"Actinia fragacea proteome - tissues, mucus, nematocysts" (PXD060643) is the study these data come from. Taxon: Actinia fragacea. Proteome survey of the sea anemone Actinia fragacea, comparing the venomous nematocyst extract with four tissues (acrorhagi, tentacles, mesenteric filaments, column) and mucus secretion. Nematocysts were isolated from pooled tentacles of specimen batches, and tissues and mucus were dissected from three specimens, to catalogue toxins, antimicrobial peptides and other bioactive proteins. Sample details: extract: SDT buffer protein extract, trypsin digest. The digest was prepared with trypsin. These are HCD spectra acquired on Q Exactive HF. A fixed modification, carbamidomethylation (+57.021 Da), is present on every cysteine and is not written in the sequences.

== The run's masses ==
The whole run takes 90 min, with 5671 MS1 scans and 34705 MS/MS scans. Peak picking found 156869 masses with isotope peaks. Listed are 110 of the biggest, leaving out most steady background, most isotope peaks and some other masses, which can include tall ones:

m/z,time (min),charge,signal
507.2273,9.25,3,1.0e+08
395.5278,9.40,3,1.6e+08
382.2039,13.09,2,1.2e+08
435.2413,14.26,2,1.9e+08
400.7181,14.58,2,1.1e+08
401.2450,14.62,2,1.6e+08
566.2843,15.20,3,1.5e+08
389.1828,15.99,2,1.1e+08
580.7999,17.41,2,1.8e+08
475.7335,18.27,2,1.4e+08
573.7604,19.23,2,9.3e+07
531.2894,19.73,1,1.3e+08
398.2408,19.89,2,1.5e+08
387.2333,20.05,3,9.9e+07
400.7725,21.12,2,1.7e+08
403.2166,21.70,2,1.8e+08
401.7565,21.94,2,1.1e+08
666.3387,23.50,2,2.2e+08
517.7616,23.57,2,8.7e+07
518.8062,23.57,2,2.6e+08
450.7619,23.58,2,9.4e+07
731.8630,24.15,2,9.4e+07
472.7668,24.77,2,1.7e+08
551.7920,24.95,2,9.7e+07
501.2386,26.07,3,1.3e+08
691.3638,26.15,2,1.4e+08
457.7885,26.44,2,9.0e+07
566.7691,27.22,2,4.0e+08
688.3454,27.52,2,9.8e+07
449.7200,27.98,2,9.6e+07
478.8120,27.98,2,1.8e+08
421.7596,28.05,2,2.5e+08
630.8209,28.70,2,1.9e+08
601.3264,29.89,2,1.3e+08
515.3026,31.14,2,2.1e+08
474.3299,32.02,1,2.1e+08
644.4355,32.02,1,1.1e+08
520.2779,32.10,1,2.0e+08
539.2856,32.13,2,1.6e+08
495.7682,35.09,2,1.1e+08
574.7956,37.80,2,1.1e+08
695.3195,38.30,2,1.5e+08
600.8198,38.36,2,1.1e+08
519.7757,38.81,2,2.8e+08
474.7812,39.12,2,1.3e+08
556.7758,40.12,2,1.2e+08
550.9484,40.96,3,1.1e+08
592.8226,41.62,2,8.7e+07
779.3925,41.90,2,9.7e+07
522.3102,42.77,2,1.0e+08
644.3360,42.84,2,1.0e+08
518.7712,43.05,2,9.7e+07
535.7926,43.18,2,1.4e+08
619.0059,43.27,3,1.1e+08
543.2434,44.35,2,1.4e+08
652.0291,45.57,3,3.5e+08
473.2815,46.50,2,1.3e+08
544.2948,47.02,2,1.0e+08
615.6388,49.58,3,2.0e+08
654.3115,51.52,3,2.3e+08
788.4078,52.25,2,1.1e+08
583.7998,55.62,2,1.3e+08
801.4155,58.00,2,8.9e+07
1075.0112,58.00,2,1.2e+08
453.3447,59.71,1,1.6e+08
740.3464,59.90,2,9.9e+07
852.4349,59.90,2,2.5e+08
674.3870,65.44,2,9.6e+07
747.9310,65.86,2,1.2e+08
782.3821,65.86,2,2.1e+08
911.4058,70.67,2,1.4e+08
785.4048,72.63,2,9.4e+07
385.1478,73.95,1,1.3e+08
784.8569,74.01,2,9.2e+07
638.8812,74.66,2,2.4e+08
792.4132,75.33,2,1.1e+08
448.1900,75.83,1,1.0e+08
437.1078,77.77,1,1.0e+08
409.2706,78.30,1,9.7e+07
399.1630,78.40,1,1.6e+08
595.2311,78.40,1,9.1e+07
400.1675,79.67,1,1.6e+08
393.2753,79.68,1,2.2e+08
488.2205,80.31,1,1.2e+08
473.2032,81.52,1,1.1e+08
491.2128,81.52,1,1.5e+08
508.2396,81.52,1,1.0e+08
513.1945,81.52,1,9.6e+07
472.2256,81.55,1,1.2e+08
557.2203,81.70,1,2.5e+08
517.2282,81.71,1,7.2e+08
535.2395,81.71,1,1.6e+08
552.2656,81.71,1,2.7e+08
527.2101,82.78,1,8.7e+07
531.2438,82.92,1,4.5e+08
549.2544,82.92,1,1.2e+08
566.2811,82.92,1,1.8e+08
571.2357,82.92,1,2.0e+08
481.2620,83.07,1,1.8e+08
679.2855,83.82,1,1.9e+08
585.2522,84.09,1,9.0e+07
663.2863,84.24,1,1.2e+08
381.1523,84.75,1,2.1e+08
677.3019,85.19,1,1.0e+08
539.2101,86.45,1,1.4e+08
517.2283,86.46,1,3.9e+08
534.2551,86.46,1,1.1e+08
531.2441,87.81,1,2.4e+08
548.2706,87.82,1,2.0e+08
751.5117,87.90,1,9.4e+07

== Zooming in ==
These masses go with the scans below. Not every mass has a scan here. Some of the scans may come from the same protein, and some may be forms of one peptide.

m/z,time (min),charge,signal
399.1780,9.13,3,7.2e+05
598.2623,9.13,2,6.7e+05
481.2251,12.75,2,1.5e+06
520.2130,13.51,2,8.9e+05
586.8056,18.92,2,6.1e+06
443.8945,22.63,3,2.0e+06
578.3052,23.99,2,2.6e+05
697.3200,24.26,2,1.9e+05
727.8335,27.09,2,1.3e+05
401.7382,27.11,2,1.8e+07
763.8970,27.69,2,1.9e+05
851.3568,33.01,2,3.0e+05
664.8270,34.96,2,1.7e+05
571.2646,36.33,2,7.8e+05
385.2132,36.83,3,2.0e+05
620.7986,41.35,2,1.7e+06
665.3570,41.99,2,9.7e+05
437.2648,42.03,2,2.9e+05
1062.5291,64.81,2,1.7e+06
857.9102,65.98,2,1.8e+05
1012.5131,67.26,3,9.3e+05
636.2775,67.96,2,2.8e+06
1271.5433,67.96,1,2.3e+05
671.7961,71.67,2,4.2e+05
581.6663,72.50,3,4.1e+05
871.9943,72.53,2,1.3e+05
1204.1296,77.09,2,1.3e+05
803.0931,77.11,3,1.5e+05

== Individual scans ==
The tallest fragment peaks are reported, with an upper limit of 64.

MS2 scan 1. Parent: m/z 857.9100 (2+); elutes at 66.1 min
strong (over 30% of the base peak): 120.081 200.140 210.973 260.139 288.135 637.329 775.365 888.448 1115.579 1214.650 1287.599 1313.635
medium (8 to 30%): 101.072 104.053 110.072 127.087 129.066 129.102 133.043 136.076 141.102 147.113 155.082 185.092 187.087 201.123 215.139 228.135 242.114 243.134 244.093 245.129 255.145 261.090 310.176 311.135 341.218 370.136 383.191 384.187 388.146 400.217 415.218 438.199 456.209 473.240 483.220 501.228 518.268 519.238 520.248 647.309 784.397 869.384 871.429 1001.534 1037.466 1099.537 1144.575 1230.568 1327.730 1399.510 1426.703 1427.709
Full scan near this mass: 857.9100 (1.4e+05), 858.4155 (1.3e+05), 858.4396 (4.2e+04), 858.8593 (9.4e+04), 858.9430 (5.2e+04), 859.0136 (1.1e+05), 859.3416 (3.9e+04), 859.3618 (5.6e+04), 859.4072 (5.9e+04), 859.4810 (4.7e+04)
Annotated peaks: y2 = 255.145 | y3 = 384.187 | y6 = 637.329 | y7 = 784.397 | y8 = 871.429 | y10 = 1099.537 | y11 = 1230.568 | y12 = 1287.599 | b2 = 155.082 | b3 = 242.114 | b4-18 = 311.135 | a2 = 127.087 | int VGM = 288.135 | int PGVE = 383.191 | int PGVEH = 520.248 | M immonium = 104.053 | H immonium = 110.072 | F immonium = 120.081
Possible identities:
1. GPSSVGMDISFPGVEHV | high
From: Neutral alpha-glucosidase AB (LOC116288965, A0A6P8HGI2, Actinia tenebrosa)

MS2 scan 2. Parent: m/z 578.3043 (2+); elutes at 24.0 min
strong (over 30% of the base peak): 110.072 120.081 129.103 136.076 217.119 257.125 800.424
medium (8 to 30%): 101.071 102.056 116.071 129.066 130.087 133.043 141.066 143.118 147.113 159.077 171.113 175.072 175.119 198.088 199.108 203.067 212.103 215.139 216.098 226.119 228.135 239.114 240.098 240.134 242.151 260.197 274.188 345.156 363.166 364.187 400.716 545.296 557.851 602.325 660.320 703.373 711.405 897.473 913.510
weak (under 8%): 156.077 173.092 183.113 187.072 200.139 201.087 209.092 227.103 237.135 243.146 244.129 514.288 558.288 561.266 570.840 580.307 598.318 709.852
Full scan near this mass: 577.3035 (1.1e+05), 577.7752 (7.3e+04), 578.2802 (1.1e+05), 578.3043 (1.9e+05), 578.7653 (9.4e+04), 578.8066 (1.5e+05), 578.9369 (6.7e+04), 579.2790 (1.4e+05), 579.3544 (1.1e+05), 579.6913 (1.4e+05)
Annotated peaks: y1 = 175.119 | y2 = 274.188 | y5 = 602.325 | y6 = 703.373 | y7 = 800.424 | y7(2+) = 400.716 | y9(2+) = 514.288 | b2 = 129.066 | b3 = 242.151 | a2 = 101.071 | E immonium = 102.056
Possible identities:
1. AGLNPTQAEVR | fairly high
From: Myosin-2 essential light chain-like (LOC116291873, A0A6P8HQL0, Actinia tenebrosa)

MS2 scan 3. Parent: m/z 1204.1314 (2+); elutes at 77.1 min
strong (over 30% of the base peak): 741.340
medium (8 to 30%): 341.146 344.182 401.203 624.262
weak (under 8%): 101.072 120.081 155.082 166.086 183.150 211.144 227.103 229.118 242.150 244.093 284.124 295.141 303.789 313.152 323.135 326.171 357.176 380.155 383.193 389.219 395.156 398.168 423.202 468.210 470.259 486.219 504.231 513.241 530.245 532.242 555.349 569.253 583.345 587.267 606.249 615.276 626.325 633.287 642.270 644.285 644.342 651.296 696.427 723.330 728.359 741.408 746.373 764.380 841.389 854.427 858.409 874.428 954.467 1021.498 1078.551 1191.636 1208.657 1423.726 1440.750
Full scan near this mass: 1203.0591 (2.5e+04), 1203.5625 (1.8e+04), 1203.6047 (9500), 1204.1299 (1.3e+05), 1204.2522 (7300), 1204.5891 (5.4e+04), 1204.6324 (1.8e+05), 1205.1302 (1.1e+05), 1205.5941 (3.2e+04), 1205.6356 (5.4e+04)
Annotated peaks: none
Possible identities: unknown

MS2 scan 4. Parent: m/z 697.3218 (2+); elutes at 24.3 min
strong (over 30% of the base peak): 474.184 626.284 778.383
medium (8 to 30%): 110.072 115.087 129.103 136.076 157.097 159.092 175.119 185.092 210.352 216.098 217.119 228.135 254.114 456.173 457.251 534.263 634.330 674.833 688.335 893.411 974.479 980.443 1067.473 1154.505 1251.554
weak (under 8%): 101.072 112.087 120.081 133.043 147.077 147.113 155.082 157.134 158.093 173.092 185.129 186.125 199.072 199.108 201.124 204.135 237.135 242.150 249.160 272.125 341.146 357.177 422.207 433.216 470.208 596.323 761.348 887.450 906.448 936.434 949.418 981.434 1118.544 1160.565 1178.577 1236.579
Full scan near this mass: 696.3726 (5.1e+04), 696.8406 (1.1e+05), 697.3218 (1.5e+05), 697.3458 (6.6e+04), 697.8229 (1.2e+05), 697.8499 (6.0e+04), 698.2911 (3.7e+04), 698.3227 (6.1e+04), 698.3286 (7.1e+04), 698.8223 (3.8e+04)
Annotated peaks: y1 = 175.119 | y4 = 433.216 | y5 = 534.263 | y7 = 778.383 | y8 = 893.411 | y9 = 980.443 | y10 = 1067.473 | y11 = 1154.505 | y12 = 1251.554 | y12(2+) = 626.284 | y1-17 = 158.093 | a2 = 115.087 | int PSS-18 = 254.114 | int PSS = 272.125 | int PSSSD = 474.184 | R-17 immonium = 112.087 | F immonium = 120.081
Possible identities:
1. AAPSSSDPFTGSNR | high
From: Phospholipase A-2-activating protein-like (LOC116308156, A0A6P8J418, Actinia tenebrosa)

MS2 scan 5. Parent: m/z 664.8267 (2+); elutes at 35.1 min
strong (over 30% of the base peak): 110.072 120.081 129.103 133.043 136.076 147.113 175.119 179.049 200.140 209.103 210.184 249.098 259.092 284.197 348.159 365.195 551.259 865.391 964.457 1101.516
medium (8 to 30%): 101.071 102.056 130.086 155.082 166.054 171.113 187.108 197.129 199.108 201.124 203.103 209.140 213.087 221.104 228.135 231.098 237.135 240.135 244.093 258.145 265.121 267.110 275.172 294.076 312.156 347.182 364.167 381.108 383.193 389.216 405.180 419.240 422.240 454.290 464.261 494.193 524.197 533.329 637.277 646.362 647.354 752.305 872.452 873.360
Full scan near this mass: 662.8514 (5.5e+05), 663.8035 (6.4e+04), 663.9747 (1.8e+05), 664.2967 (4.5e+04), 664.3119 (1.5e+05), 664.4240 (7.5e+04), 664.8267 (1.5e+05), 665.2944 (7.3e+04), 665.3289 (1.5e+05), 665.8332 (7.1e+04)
Annotated peaks: y1 = 147.113 | y3 = 364.167 | y4 = 524.197 | y5 = 637.277 | y6 = 752.305 | y7 = 865.391 | y8 = 964.457 | y9 = 1101.516 | y9(2+) = 551.259 | b2 = 228.135 | b3 = 365.195 | b4 = 464.261 | y1-18 = 129.103 | y1-17 = 130.086 | y2-17 = 187.108 | b3-18 = 347.182 | a2 = 200.140 | H immonium = 110.072 | C(cam) immonium = 133.043
Possible identities:
1. NIHVLDLCCGK | high
From: mRNA (guanine-N(7))-methyltransferase (LOC116289651, A0A6P8HIP5, Actinia tenebrosa)

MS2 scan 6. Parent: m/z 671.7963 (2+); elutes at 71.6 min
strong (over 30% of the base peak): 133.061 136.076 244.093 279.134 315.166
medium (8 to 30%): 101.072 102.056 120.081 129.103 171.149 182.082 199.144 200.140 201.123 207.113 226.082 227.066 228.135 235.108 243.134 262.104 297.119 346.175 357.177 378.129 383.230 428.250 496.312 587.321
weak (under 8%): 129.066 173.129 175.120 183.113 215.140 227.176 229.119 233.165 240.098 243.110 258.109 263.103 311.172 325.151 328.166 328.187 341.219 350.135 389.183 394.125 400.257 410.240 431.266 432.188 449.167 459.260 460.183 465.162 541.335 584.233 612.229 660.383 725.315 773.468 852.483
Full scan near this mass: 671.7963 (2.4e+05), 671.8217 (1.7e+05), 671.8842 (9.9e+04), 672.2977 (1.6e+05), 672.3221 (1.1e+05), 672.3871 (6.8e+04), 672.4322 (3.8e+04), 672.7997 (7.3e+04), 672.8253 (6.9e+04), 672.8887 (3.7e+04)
Annotated peaks: y1 = 133.061 | y2 = 262.104 | b2 = 235.108 | b3 = 350.135 | b4 = 465.162 | b5 = 612.229 | b6 = 725.315 | y2-18 = 244.093 | y3-18 = 357.177 | a2 = 207.113 | a5 = 584.233 | int DDF = 378.129 | int YDD = 394.125 | E immonium = 102.056 | F immonium = 120.081 | Y immonium = 136.076
Possible identities:
1. AYDDFLENIEN | high
From: Glycine cleavage system H protein (LOC116300604, A0A6P8IEL1, Actinia tenebrosa)

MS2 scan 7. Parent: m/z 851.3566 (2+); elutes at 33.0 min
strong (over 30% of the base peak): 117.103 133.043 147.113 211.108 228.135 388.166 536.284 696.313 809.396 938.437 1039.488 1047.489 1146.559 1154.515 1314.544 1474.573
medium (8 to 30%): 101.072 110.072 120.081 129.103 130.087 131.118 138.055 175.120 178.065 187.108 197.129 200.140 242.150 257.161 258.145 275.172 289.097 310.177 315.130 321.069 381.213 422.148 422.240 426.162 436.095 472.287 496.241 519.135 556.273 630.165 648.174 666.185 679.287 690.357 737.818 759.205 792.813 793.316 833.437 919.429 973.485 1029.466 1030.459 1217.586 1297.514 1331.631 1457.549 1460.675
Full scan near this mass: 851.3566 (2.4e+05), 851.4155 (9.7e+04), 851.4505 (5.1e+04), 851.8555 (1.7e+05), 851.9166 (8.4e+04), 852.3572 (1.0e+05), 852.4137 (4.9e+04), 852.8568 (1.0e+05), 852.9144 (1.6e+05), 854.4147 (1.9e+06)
Annotated peaks: y1 = 147.113 | y2 = 275.172 | y3 = 422.240 | y4 = 536.284 | y5 = 696.313 | y6 = 809.396 | y7 = 938.437 | y8 = 1039.488 | y9 = 1154.515 | y10 = 1314.544 | y11 = 1474.573 | b2 = 228.135 | b3 = 388.166 | y1-18 = 129.103 | y1-17 = 130.087 | y2-18 = 257.161 | y2-17 = 258.145 | y5-17 = 679.287 | y10-17 = 1297.514 | y11-17 = 1457.549 | y12-18(2+) = 792.813 | y12-17(2+) = 793.316 | b2-17 = 211.108 | a2 = 200.140 | int QC = 289.097 | int CC = 321.069 | int CNF = 422.148 | int CCD = 436.095 | Q immonium = 101.072 | F immonium = 120.081 | C(cam) immonium = 133.043
Possible identities:
1. VQCCDTELCNFQK | high
From: Integumentary mucin C.1-like (LOC116293436, A0A6P8HNV0, Actinia tenebrosa)

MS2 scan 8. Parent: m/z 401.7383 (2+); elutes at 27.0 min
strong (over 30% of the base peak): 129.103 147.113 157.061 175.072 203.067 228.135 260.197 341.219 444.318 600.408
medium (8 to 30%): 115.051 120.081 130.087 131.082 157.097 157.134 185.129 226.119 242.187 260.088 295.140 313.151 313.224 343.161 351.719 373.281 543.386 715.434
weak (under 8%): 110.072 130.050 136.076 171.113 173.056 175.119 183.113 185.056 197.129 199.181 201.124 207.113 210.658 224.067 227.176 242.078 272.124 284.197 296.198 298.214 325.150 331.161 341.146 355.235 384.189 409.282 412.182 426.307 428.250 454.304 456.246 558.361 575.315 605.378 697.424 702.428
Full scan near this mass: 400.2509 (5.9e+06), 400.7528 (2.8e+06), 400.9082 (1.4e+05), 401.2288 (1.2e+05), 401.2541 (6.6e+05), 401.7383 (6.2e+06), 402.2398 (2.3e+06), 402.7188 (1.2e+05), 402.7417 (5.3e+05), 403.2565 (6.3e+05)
Annotated peaks: y1 = 147.113 | y2 = 260.197 | y3 = 373.281 | y4 = 444.318 | y1-18 = 129.103 | y1-17 = 130.087 | y2-18 = 242.187 | y4-18 = 426.307 | b2-18 = 226.119 | b3-18 = 341.146 | b4-18 = 412.182 | a3 = 331.161 | int ALL = 298.214
Possible identities:
1. KDDALLK | medium
From: Myosin-2 essential light chain-like (LOC116291873, A0A6P8HQL0, Actinia tenebrosa), if the peptide is right

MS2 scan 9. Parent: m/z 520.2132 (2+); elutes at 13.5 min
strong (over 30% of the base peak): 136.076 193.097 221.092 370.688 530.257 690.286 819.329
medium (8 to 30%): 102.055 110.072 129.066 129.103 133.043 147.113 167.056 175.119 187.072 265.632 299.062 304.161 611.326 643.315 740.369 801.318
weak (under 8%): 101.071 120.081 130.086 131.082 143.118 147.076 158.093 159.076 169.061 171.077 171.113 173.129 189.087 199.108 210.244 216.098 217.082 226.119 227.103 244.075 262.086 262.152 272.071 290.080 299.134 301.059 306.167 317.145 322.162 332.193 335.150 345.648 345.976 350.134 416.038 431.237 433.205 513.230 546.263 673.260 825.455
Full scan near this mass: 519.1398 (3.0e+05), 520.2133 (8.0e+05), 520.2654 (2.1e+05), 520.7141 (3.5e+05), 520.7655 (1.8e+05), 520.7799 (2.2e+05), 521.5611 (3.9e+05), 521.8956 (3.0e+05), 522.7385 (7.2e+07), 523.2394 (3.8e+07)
Annotated peaks: y1 = 175.119 | y2 = 304.161 | y3 = 433.205 | y4 = 530.257 | y4(2+) = 265.632 | y5 = 690.286 | y5(2+) = 345.648 | y6 = 819.329 | b2 = 221.092 | b3 = 350.134 | y1-17 = 158.093 | y4-17 = 513.230 | y5-17 = 673.260 | y6-18 = 801.318 | a2 = 193.097 | int PE-28 = 199.108 | int PE = 227.103 | int EC-28 = 262.086 | int EC-18 = 272.071 | int EC = 290.080 | E immonium = 102.055 | C(cam) immonium = 133.043 | Y immonium = 136.076
Possible identities:
1. GYECPEER | high
From: Protein DD3-3-like (LOC116287197, A0A6P8HAJ8, Actinia tenebrosa)

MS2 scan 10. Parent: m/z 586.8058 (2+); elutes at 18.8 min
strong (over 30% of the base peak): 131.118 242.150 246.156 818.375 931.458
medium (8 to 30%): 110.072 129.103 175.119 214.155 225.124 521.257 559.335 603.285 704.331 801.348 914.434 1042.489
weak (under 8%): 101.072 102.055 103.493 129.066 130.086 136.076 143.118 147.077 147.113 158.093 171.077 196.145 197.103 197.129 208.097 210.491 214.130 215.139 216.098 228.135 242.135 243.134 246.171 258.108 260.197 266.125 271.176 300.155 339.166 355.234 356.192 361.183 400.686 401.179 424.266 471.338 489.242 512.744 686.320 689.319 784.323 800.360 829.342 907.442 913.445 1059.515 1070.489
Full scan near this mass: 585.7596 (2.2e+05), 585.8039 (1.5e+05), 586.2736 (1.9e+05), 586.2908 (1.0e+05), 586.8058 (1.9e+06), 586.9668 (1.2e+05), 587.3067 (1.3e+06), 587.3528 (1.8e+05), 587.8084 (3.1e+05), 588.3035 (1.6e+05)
Annotated peaks: y1 = 175.119 | y2 = 246.156 | y3 = 361.183 | y4 = 489.242 | y5 = 603.285 | y6 = 704.331 | y7 = 818.375 | y8 = 931.458 | y9 = 1059.515 | b2 = 242.150 | b3 = 355.234 | y1-17 = 158.093 | y6-18 = 686.320 | y7-18 = 800.360 | y7-17 = 801.348 | y7-18(2+) = 400.686 | y7-17(2+) = 401.179 | y8-18 = 913.445 | y8-17 = 914.434 | y9-17 = 1042.489 | y9-18(2+) = 521.257 | b2-17 = 225.124 | a2 = 214.155 | int NT = 216.098 | int IN = 228.135 | int QIN = 356.192 | Q immonium = 101.072
Possible identities:
1. IQINTNQDAR | high
From: Protein DD3-3-like (LOC116287197, A0A6P8HAJ8, Actinia tenebrosa)

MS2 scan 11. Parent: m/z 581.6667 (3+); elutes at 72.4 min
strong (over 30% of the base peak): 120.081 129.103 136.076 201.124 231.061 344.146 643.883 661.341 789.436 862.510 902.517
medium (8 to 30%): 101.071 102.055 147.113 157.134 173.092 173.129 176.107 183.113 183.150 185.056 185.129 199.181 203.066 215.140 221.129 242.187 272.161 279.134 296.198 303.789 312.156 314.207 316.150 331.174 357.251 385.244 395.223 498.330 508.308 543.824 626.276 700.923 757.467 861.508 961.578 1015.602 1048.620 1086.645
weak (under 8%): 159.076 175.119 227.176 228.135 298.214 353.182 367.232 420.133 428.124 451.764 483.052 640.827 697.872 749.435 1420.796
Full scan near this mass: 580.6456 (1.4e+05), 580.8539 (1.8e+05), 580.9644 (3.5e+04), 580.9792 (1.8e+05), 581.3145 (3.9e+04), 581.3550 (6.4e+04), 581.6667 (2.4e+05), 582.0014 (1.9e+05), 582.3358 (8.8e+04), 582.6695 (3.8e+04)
Annotated peaks: y1 = 175.119 | y5 = 661.341 | y5(2+) = 331.174 | y6 = 789.436 | y6(2+) = 395.223 | y7 = 902.517 | y7(2+) = 451.764 | y8 = 1015.602 | y8(2+) = 508.308 | y9 = 1086.645 | y9(2+) = 543.824 | y11(2+) = 643.883 | b2 = 231.061 | b3 = 344.146 | a2 = 203.066 | a3 = 316.150 | int SLA = 272.161 | int LIS-18 = 296.198 | int LAI = 298.214 | int LIS = 314.207 | int ISLA = 385.244 | Q immonium = 101.071 | F immonium = 120.081
Possible identities:
1. DDLISLAILKPQNFR | high
From: a variant or close relative of Protein DD3-3-like (LOC116287197, A0A6P8HAJ8, Actinia tenebrosa)

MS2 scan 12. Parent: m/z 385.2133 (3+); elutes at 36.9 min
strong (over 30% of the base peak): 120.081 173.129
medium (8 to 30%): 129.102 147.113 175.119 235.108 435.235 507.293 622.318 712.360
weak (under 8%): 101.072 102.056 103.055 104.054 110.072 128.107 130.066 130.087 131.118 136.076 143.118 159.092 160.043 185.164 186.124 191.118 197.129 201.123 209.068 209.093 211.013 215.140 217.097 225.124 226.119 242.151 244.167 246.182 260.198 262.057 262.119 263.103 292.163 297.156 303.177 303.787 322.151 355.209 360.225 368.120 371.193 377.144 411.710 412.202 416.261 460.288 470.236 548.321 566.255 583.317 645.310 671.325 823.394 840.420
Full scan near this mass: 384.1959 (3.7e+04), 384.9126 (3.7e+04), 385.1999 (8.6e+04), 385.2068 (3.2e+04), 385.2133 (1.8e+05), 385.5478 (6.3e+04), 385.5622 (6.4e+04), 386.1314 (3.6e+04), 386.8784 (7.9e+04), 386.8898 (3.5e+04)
Annotated peaks: y1 = 147.113 | y3 = 355.209 | y4 = 470.236 | y5 = 583.317 | y5(2+) = 292.163 | y6 = 712.360 | y7 = 840.420 | b2 = 201.123 | y1-18 = 129.102 | y1-17 = 130.087 | y7-17 = 823.394 | y7-18(2+) = 411.710 | y7-17(2+) = 412.202 | a2 = 173.129 | int LQE = 371.193 | Q immonium = 101.072 | E immonium = 102.056 | H immonium = 110.072
Possible identities:
1. SLLQELDHAK | high
From: Forkhead-associated domain-containing protein 1-like (LOC116303014, A0A6P8INC0, Actinia tenebrosa)

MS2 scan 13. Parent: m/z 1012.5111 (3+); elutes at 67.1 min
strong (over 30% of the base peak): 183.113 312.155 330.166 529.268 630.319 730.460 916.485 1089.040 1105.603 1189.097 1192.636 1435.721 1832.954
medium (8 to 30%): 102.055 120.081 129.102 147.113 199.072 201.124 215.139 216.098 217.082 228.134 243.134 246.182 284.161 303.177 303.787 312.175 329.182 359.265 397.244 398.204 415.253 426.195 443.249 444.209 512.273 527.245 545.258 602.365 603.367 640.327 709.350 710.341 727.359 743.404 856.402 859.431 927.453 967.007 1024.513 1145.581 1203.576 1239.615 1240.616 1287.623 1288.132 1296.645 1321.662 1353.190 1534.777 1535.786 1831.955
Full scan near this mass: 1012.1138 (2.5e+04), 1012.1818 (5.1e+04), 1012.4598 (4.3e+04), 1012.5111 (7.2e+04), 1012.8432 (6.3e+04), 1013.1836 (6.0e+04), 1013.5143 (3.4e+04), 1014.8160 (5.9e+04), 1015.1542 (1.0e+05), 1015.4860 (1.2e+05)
Annotated peaks: y1 = 147.113 | y2 = 246.182 | y3 = 359.265 | y5 = 602.365 | y18(2+) = 1024.513 | y19(2+) = 1089.040 | y20(2+) = 1145.581 | y21(2+) = 1189.097 | y22(2+) = 1239.615 | y23(2+) = 1296.645 | y24(2+) = 1353.190 | b2 = 201.124 | b3 = 330.166 | b4 = 443.249 | y1-18 = 129.102 | y23-18(2+) = 1287.623 | y23-17(2+) = 1288.132 | b2-18 = 183.113 | b3-18 = 312.155 | b6-18 = 640.327 | b7-18 = 727.359 | int SE-18 = 199.072 | int EI-28 = 215.139 | int NT = 216.098 | int SE = 217.082 | int IN = 228.134 | int EI = 243.134 | int INT = 329.182 | int PSLV = 397.244 | int SEIN = 444.209 | E immonium = 102.055 | y5+i = 603.367
Possible identities:
1. ISEINTSLEETPSLVNESPYDNGWIVK via the M+1 peak | fairly high
From: Glycine cleavage system H protein (LOC116300604, A0A6P8IEL1, Actinia tenebrosa)

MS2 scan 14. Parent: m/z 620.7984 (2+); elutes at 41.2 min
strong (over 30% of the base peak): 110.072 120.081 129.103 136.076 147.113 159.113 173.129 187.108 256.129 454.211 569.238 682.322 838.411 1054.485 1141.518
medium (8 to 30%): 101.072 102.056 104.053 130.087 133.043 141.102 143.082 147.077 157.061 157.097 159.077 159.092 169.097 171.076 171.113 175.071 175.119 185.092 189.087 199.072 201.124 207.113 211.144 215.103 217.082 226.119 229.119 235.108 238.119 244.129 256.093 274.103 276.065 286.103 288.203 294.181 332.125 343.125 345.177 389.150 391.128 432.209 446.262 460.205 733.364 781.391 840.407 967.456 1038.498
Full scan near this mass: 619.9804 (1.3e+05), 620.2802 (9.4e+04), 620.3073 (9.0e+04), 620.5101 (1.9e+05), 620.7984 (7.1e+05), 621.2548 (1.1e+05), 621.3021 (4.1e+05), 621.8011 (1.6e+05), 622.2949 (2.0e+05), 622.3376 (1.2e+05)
Annotated peaks: y1 = 147.113 | y2 = 294.181 | y3 = 454.211 | y4 = 569.238 | y5 = 682.322 | y6 = 781.391 | y7 = 838.411 | y8 = 967.456 | y9 = 1054.485 | y10 = 1141.518 | b2 = 187.108 | b5 = 460.205 | y1-18 = 129.103 | y1-17 = 130.087 | b2-18 = 169.097 | b3-18 = 256.129 | a2 = 159.113 | a5 = 432.209 | int SS-28 = 147.077 | int SS-18 = 157.061 | int GV = 157.097 | int SS = 175.071 | int SE-28 = 189.087 | int SE-18 = 199.072 | int ID-28 = 201.124 | int SE = 217.082 | int ID = 229.119 | int SEG-18 = 256.093 | int SEG = 274.103 | int DC = 276.065 | int IDC = 389.150 | E immonium = 102.056 | F immonium = 120.081 | C(cam) immonium = 133.043
Possible identities:
1. VSSEGVIDCFK | high
From: Myosin-2 essential light chain-like (LOC116291873, A0A6P8HQL0, Actinia tenebrosa)

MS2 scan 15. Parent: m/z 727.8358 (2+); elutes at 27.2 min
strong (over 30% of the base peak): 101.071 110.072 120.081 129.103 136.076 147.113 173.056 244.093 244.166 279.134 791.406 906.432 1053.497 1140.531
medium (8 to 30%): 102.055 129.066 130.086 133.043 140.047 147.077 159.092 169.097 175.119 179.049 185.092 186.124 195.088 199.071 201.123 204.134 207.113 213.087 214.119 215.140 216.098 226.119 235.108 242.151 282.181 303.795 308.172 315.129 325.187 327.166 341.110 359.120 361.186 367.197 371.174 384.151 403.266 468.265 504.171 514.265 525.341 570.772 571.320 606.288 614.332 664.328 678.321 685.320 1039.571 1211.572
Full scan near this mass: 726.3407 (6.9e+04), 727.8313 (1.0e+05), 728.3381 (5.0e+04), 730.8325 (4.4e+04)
Annotated peaks: y1 = 147.113 | y3 = 403.266 | y5 = 678.321 | y6 = 791.406 | y7 = 906.432 | y8 = 1053.497 | y9 = 1140.531 | y9(2+) = 570.772 | y10 = 1211.572 | y10(2+) = 606.288 | b2 = 173.056 | b3 = 244.093 | b4 = 315.129 | y1-18 = 129.103 | y1-17 = 130.086 | b5-18 = 384.151 | a3 = 216.098 | int DLCD = 504.171 | Q immonium = 101.071 | F immonium = 120.081 | C(cam) immonium = 133.043
Possible identities:
1. N(+0.98)GAASFDLCDQKK | high
From: Integumentary mucin C.1-like (LOC116293436, A0A6P8HNV0, Actinia tenebrosa)

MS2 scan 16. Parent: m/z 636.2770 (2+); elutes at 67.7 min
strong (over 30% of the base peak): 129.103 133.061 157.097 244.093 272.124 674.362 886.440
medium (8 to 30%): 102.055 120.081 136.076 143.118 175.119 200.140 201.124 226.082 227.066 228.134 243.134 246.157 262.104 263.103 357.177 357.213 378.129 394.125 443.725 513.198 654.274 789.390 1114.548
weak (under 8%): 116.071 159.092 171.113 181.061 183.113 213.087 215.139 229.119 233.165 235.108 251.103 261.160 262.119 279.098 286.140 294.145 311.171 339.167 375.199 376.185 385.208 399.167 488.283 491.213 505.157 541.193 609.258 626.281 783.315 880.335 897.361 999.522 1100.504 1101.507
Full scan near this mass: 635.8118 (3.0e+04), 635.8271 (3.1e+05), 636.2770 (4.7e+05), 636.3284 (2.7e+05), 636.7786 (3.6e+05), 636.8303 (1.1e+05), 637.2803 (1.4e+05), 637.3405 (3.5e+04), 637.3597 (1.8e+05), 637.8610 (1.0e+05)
Compared with scan 6, this peptide measures about 71.04 Da lighter. The peaks in common include scan 6's y1 and y2. Shifted by that mass: scan 6's b3 to 279.098 (b2 here), b4 to 394.125 (b3 here), b5 to 541.193 (b4 here), b6 to 654.274 (b5 here).
Annotated peaks: y1 = 133.061 | y2 = 262.104 | b2 = 279.098 | b3 = 394.125 | b4 = 541.193 | b5 = 654.274 | b6 = 783.315 | b7 = 897.361 | y2-18 = 244.093 | y3-18 = 357.177 | b7-17 = 880.335 | a2 = 251.103 | a4 = 513.198 | a5 = 626.281 | int DFL = 376.185 | int DDF = 378.129 | int DDFL = 491.213 | E immonium = 102.055 | F immonium = 120.081 | Y immonium = 136.076
Possible identities:
1. YDDFLENIEN | high
From: Glycine cleavage system H protein (LOC116300604, A0A6P8IEL1, Actinia tenebrosa)

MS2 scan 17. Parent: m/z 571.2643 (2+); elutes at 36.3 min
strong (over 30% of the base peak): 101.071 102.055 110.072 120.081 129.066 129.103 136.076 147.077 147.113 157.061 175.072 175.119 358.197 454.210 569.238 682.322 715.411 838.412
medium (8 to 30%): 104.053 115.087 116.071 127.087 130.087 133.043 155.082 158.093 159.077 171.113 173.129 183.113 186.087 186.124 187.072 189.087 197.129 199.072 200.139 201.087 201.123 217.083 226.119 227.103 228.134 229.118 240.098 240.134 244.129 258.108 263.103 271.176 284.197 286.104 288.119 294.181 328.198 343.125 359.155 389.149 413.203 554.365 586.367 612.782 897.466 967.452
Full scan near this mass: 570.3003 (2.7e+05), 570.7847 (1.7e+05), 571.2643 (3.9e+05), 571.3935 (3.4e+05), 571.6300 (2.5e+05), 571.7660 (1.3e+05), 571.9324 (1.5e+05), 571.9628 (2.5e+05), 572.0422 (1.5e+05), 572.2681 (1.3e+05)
Relative to scan 14, this peptide measures about 99.07 Da lighter. The peaks in common include that scan's y1, y2, y3, y4, y5, y7 and y8.
Annotated peaks: y1 = 147.113 | y2 = 294.181 | y3 = 454.210 | y4 = 569.238 | y5 = 682.322 | y7 = 838.412 | y8 = 967.452 | b2 = 175.072 | y1-18 = 129.103 | y1-17 = 130.087 | b2-18 = 157.061 | b3-18 = 286.104 | b4-18 = 343.125 | a2 = 147.077 | int IDC = 389.149 | E immonium = 102.055 | F immonium = 120.081 | C(cam) immonium = 133.043
Possible identities:
1. SSEGVIDCFK | high
From: Myosin-2 essential light chain-like (LOC116291873, A0A6P8HQL0, Actinia tenebrosa)

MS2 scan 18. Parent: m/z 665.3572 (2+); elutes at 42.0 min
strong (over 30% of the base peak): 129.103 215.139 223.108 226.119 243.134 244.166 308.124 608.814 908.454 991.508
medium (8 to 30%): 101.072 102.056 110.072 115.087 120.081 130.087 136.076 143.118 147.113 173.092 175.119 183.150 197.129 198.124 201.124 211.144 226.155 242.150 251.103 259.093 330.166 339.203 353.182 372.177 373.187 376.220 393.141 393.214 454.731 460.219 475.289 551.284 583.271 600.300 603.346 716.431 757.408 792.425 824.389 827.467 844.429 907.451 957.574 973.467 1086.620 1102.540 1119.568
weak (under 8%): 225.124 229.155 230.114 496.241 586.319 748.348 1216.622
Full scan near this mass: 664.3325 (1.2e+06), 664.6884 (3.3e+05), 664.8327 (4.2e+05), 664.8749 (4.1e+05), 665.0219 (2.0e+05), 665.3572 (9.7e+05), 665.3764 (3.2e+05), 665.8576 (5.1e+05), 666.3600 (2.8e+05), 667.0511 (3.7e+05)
Annotated peaks: y1 = 147.113 | y2 = 244.166 | y7 = 757.408 | y9 = 991.508 | y10 = 1119.568 | y11 = 1216.622 | y11(2+) = 608.814 | b2 = 211.144 | b3 = 339.203 | y1-18 = 129.103 | y1-17 = 130.087 | y2-18 = 226.155 | y10-17 = 1102.540 | y10-18(2+) = 551.284 | y11-17(2+) = 600.300 | a2 = 183.150 | int PQF = 373.187 | int PQFS = 460.219 | Q immonium = 101.072 | E immonium = 102.056 | F immonium = 120.081
Possible identities:
1. IPQFSPTESVPK | high
From: Titin-like isoform X1 (LOC116288816, A0A6P8H8G3, Actinia tenebrosa)

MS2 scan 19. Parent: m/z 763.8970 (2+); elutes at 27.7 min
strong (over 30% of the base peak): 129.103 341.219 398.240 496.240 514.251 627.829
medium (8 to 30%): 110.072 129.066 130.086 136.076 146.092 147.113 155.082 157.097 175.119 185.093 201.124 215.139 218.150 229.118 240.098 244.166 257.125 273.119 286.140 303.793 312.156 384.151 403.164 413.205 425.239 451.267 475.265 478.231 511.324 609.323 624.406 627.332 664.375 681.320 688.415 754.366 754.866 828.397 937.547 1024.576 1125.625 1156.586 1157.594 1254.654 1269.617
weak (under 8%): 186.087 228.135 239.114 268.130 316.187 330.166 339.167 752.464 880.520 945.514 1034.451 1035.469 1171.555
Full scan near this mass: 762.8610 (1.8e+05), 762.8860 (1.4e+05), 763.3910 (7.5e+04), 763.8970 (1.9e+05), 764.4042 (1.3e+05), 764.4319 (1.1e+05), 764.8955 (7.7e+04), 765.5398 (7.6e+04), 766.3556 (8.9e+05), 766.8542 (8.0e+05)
Annotated peaks: y1 = 147.113 | y2 = 244.166 | y3 = 341.219 | y4 = 398.240 | y5 = 511.324 | y6 = 624.406 | y7 = 752.464 | y8 = 880.520 | y9 = 937.547 | y10 = 1024.576 | y11 = 1125.625 | y12 = 1254.654 | b2 = 129.066 | b3 = 186.087 | b4 = 273.119 | y1-18 = 129.103 | y1-17 = 130.086 | b5-18 = 384.151 | int GP = 155.082 | int QQ = 257.125
Possible identities:
1. AGGSETSGQQILGPPK | high
From: NSFL1 cofactor p47-like (LOC116308623, A0A6P8JB93, Actinia tenebrosa)

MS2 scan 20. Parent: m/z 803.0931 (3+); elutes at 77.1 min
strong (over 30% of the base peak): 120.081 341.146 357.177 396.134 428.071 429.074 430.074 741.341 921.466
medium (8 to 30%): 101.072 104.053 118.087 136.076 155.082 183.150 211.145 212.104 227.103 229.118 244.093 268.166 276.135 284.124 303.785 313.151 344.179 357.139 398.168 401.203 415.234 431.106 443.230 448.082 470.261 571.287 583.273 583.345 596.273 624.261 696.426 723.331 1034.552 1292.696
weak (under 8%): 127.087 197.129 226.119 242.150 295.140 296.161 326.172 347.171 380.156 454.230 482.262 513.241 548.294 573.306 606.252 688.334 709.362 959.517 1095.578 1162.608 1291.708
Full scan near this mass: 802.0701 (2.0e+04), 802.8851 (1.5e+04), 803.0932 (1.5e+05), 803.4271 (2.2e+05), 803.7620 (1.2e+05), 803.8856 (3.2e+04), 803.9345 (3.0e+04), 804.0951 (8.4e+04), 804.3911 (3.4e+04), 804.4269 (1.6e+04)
Annotated peaks: none
Possible identities: no peptide assigned

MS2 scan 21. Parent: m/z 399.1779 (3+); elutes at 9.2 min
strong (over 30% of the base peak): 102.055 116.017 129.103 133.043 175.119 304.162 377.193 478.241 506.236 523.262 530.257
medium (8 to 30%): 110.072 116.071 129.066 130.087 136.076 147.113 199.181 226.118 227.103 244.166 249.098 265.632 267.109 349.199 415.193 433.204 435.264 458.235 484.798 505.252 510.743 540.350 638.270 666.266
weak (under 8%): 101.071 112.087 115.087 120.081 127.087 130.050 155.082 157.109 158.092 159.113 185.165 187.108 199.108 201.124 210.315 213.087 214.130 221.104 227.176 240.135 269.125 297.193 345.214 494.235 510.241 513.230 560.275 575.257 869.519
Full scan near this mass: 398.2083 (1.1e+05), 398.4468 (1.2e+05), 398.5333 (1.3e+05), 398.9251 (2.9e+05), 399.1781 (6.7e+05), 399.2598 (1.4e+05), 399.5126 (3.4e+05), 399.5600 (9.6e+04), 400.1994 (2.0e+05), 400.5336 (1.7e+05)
Compared with scan 9, the neutral mass is about 156.10 Da heavier. Shared peaks include scan 9's y1, y2, y3, y4 and y4(2+). Shifted by that mass: that scan's b2 to 377.193 (b3 here), b3 to 506.236 (b4 here).
Annotated peaks: y1 = 175.119 | y2 = 304.162 | y3 = 433.204 | y4 = 530.257 | y4(2+) = 265.632 | b2 = 214.130 | b3 = 377.193 | b4 = 506.236 | b5 = 666.266 | y1-18 = 157.109 | y1-17 = 158.092 | y3-18 = 415.193 | y4-17 = 513.230 | a3 = 349.199 | a4 = 478.241 | a5 = 638.270 | E immonium = 102.055 | R-17 immonium = 112.087 | C(cam) immonium = 133.043 | Y immonium = 136.076
Possible identities:
1. RGYECPEER | high
From: Protein DD3-3-like (LOC116287197, A0A6P8HAJ8, Actinia tenebrosa)

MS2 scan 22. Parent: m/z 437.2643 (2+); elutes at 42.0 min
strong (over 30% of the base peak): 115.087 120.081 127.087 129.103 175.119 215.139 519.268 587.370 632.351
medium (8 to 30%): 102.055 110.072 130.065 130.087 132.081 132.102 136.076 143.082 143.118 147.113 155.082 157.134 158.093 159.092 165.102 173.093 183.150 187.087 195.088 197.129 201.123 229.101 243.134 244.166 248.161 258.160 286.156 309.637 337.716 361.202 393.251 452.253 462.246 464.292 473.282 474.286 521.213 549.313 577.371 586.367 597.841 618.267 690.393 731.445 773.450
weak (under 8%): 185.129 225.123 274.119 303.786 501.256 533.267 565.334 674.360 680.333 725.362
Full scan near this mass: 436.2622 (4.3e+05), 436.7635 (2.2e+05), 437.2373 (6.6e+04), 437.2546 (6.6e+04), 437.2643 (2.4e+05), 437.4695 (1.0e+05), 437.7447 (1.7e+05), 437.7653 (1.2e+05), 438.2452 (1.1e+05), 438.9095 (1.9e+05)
Annotated peaks: y1 = 147.113 | y3 = 393.251 | y4 = 464.292 | y5 = 577.371 | y6(2+) = 337.716 | y7 = 731.445 | b2 = 143.082 | y1-18 = 129.103 | y1-17 = 130.087 | a2 = 115.087 | F immonium = 120.081
Possible identities:
1. AAGPLAFVK | high
From: Exocyst complex component 2 (LOC116304985, A0A6P8IX90, Actinia tenebrosa)

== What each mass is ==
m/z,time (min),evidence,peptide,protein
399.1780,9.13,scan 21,RGYECPEER,Protein DD3-3-like (A0A6P8HAJ8)
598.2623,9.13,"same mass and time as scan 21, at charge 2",RGYECPEER,Protein DD3-3-like (A0A6P8HAJ8)
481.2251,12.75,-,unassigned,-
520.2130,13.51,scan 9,GYECPEER,Protein DD3-3-like (A0A6P8HAJ8)
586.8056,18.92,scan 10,IQINTNQDAR,Protein DD3-3-like (A0A6P8HAJ8)
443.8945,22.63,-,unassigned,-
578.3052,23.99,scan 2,AGLNPTQAEVR,Myosin-2 essential light chain-like (A0A6P8HQL0)
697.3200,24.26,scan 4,AAPSSSDPFTGSNR,Phospholipase A-2-activating protein-like (A0A6P8J418)
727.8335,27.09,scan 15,N(+0.98)GAASFDLCDQKK,Integumentary mucin C.1-like (A0A6P8HNV0)
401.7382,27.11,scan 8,KDDALLK (uncertain),"Myosin-2 essential light chain-like (A0A6P8HQL0), if the peptide is right"
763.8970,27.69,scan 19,AGGSETSGQQILGPPK,NSFL1 cofactor p47-like (A0A6P8JB93)
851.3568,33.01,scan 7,VQCCDTELCNFQK,Integumentary mucin C.1-like (A0A6P8HNV0)
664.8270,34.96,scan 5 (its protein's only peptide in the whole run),NIHVLDLCCGK,mRNA (guanine-N(7))-methyltransferase (A0A6P8HIP5) (rests on one peptide)
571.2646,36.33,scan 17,SSEGVIDCFK,Myosin-2 essential light chain-like (A0A6P8HQL0)
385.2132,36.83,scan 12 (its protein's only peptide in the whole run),SLLQELDHAK,Forkhead-associated domain-containing protein 1-like (A0A6P8INC0) (rests on one peptide)
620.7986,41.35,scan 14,VSSEGVIDCFK,Myosin-2 essential light chain-like (A0A6P8HQL0)
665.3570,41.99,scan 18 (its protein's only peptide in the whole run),IPQFSPTESVPK,Titin-like isoform X1 (A0A6P8H8G3) (rests on one peptide)
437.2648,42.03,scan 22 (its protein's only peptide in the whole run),AAGPLAFVK,Exocyst complex component 2 (A0A6P8IX90) (rests on one peptide)
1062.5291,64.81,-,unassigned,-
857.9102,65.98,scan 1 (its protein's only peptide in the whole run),GPSSVGMDISFPGVEHV,Neutral alpha-glucosidase AB (A0A6P8HGI2) (rests on one peptide)
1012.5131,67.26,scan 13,ISEINTSLEETPSLVNESPYDNGWIVK via the M+1 peak,Glycine cleavage system H protein (A0A6P8IEL1)
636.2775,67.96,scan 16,YDDFLENIEN,Glycine cleavage system H protein (A0A6P8IEL1)
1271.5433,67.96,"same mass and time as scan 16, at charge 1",YDDFLENIEN,Glycine cleavage system H protein (A0A6P8IEL1)
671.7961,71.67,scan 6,AYDDFLENIEN,Glycine cleavage system H protein (A0A6P8IEL1)
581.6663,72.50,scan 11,DDLISLAILKPQNFR,a variant or close relative of Protein DD3-3-like (A0A6P8HAJ8)
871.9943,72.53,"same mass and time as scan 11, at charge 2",DDLISLAILKPQNFR,a variant or close relative of Protein DD3-3-like (A0A6P8HAJ8)
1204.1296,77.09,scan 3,unassigned,-
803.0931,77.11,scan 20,unassigned,-

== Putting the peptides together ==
- Scans 2, 14 and 17: 3 peptides of Myosin-2 essential light chain-like (LOC116291873, A0A6P8HQL0, Actinia tenebrosa). These scans cover residues 41-51 and 85-95 of its 152 residues. Scan 8 may belong here too.
- Scans 6, 13 and 16: 3 peptides of Glycine cleavage system H protein (LOC116300604, A0A6P8IEL1, Actinia tenebrosa). These scans cover residues 114-140 and 157-167 of its 167 residues.
- Scans 7 and 15: 2 peptides of Integumentary mucin C.1-like (LOC116293436, A0A6P8HNV0, Actinia tenebrosa). These scans cover residues 28-40 and 92-104 of its 224 residues.
- Scans 9, 10, 11 and 21: 4 peptides of Protein DD3-3-like (LOC116287197, A0A6P8HAJ8, Actinia tenebrosa) or of its close relatives.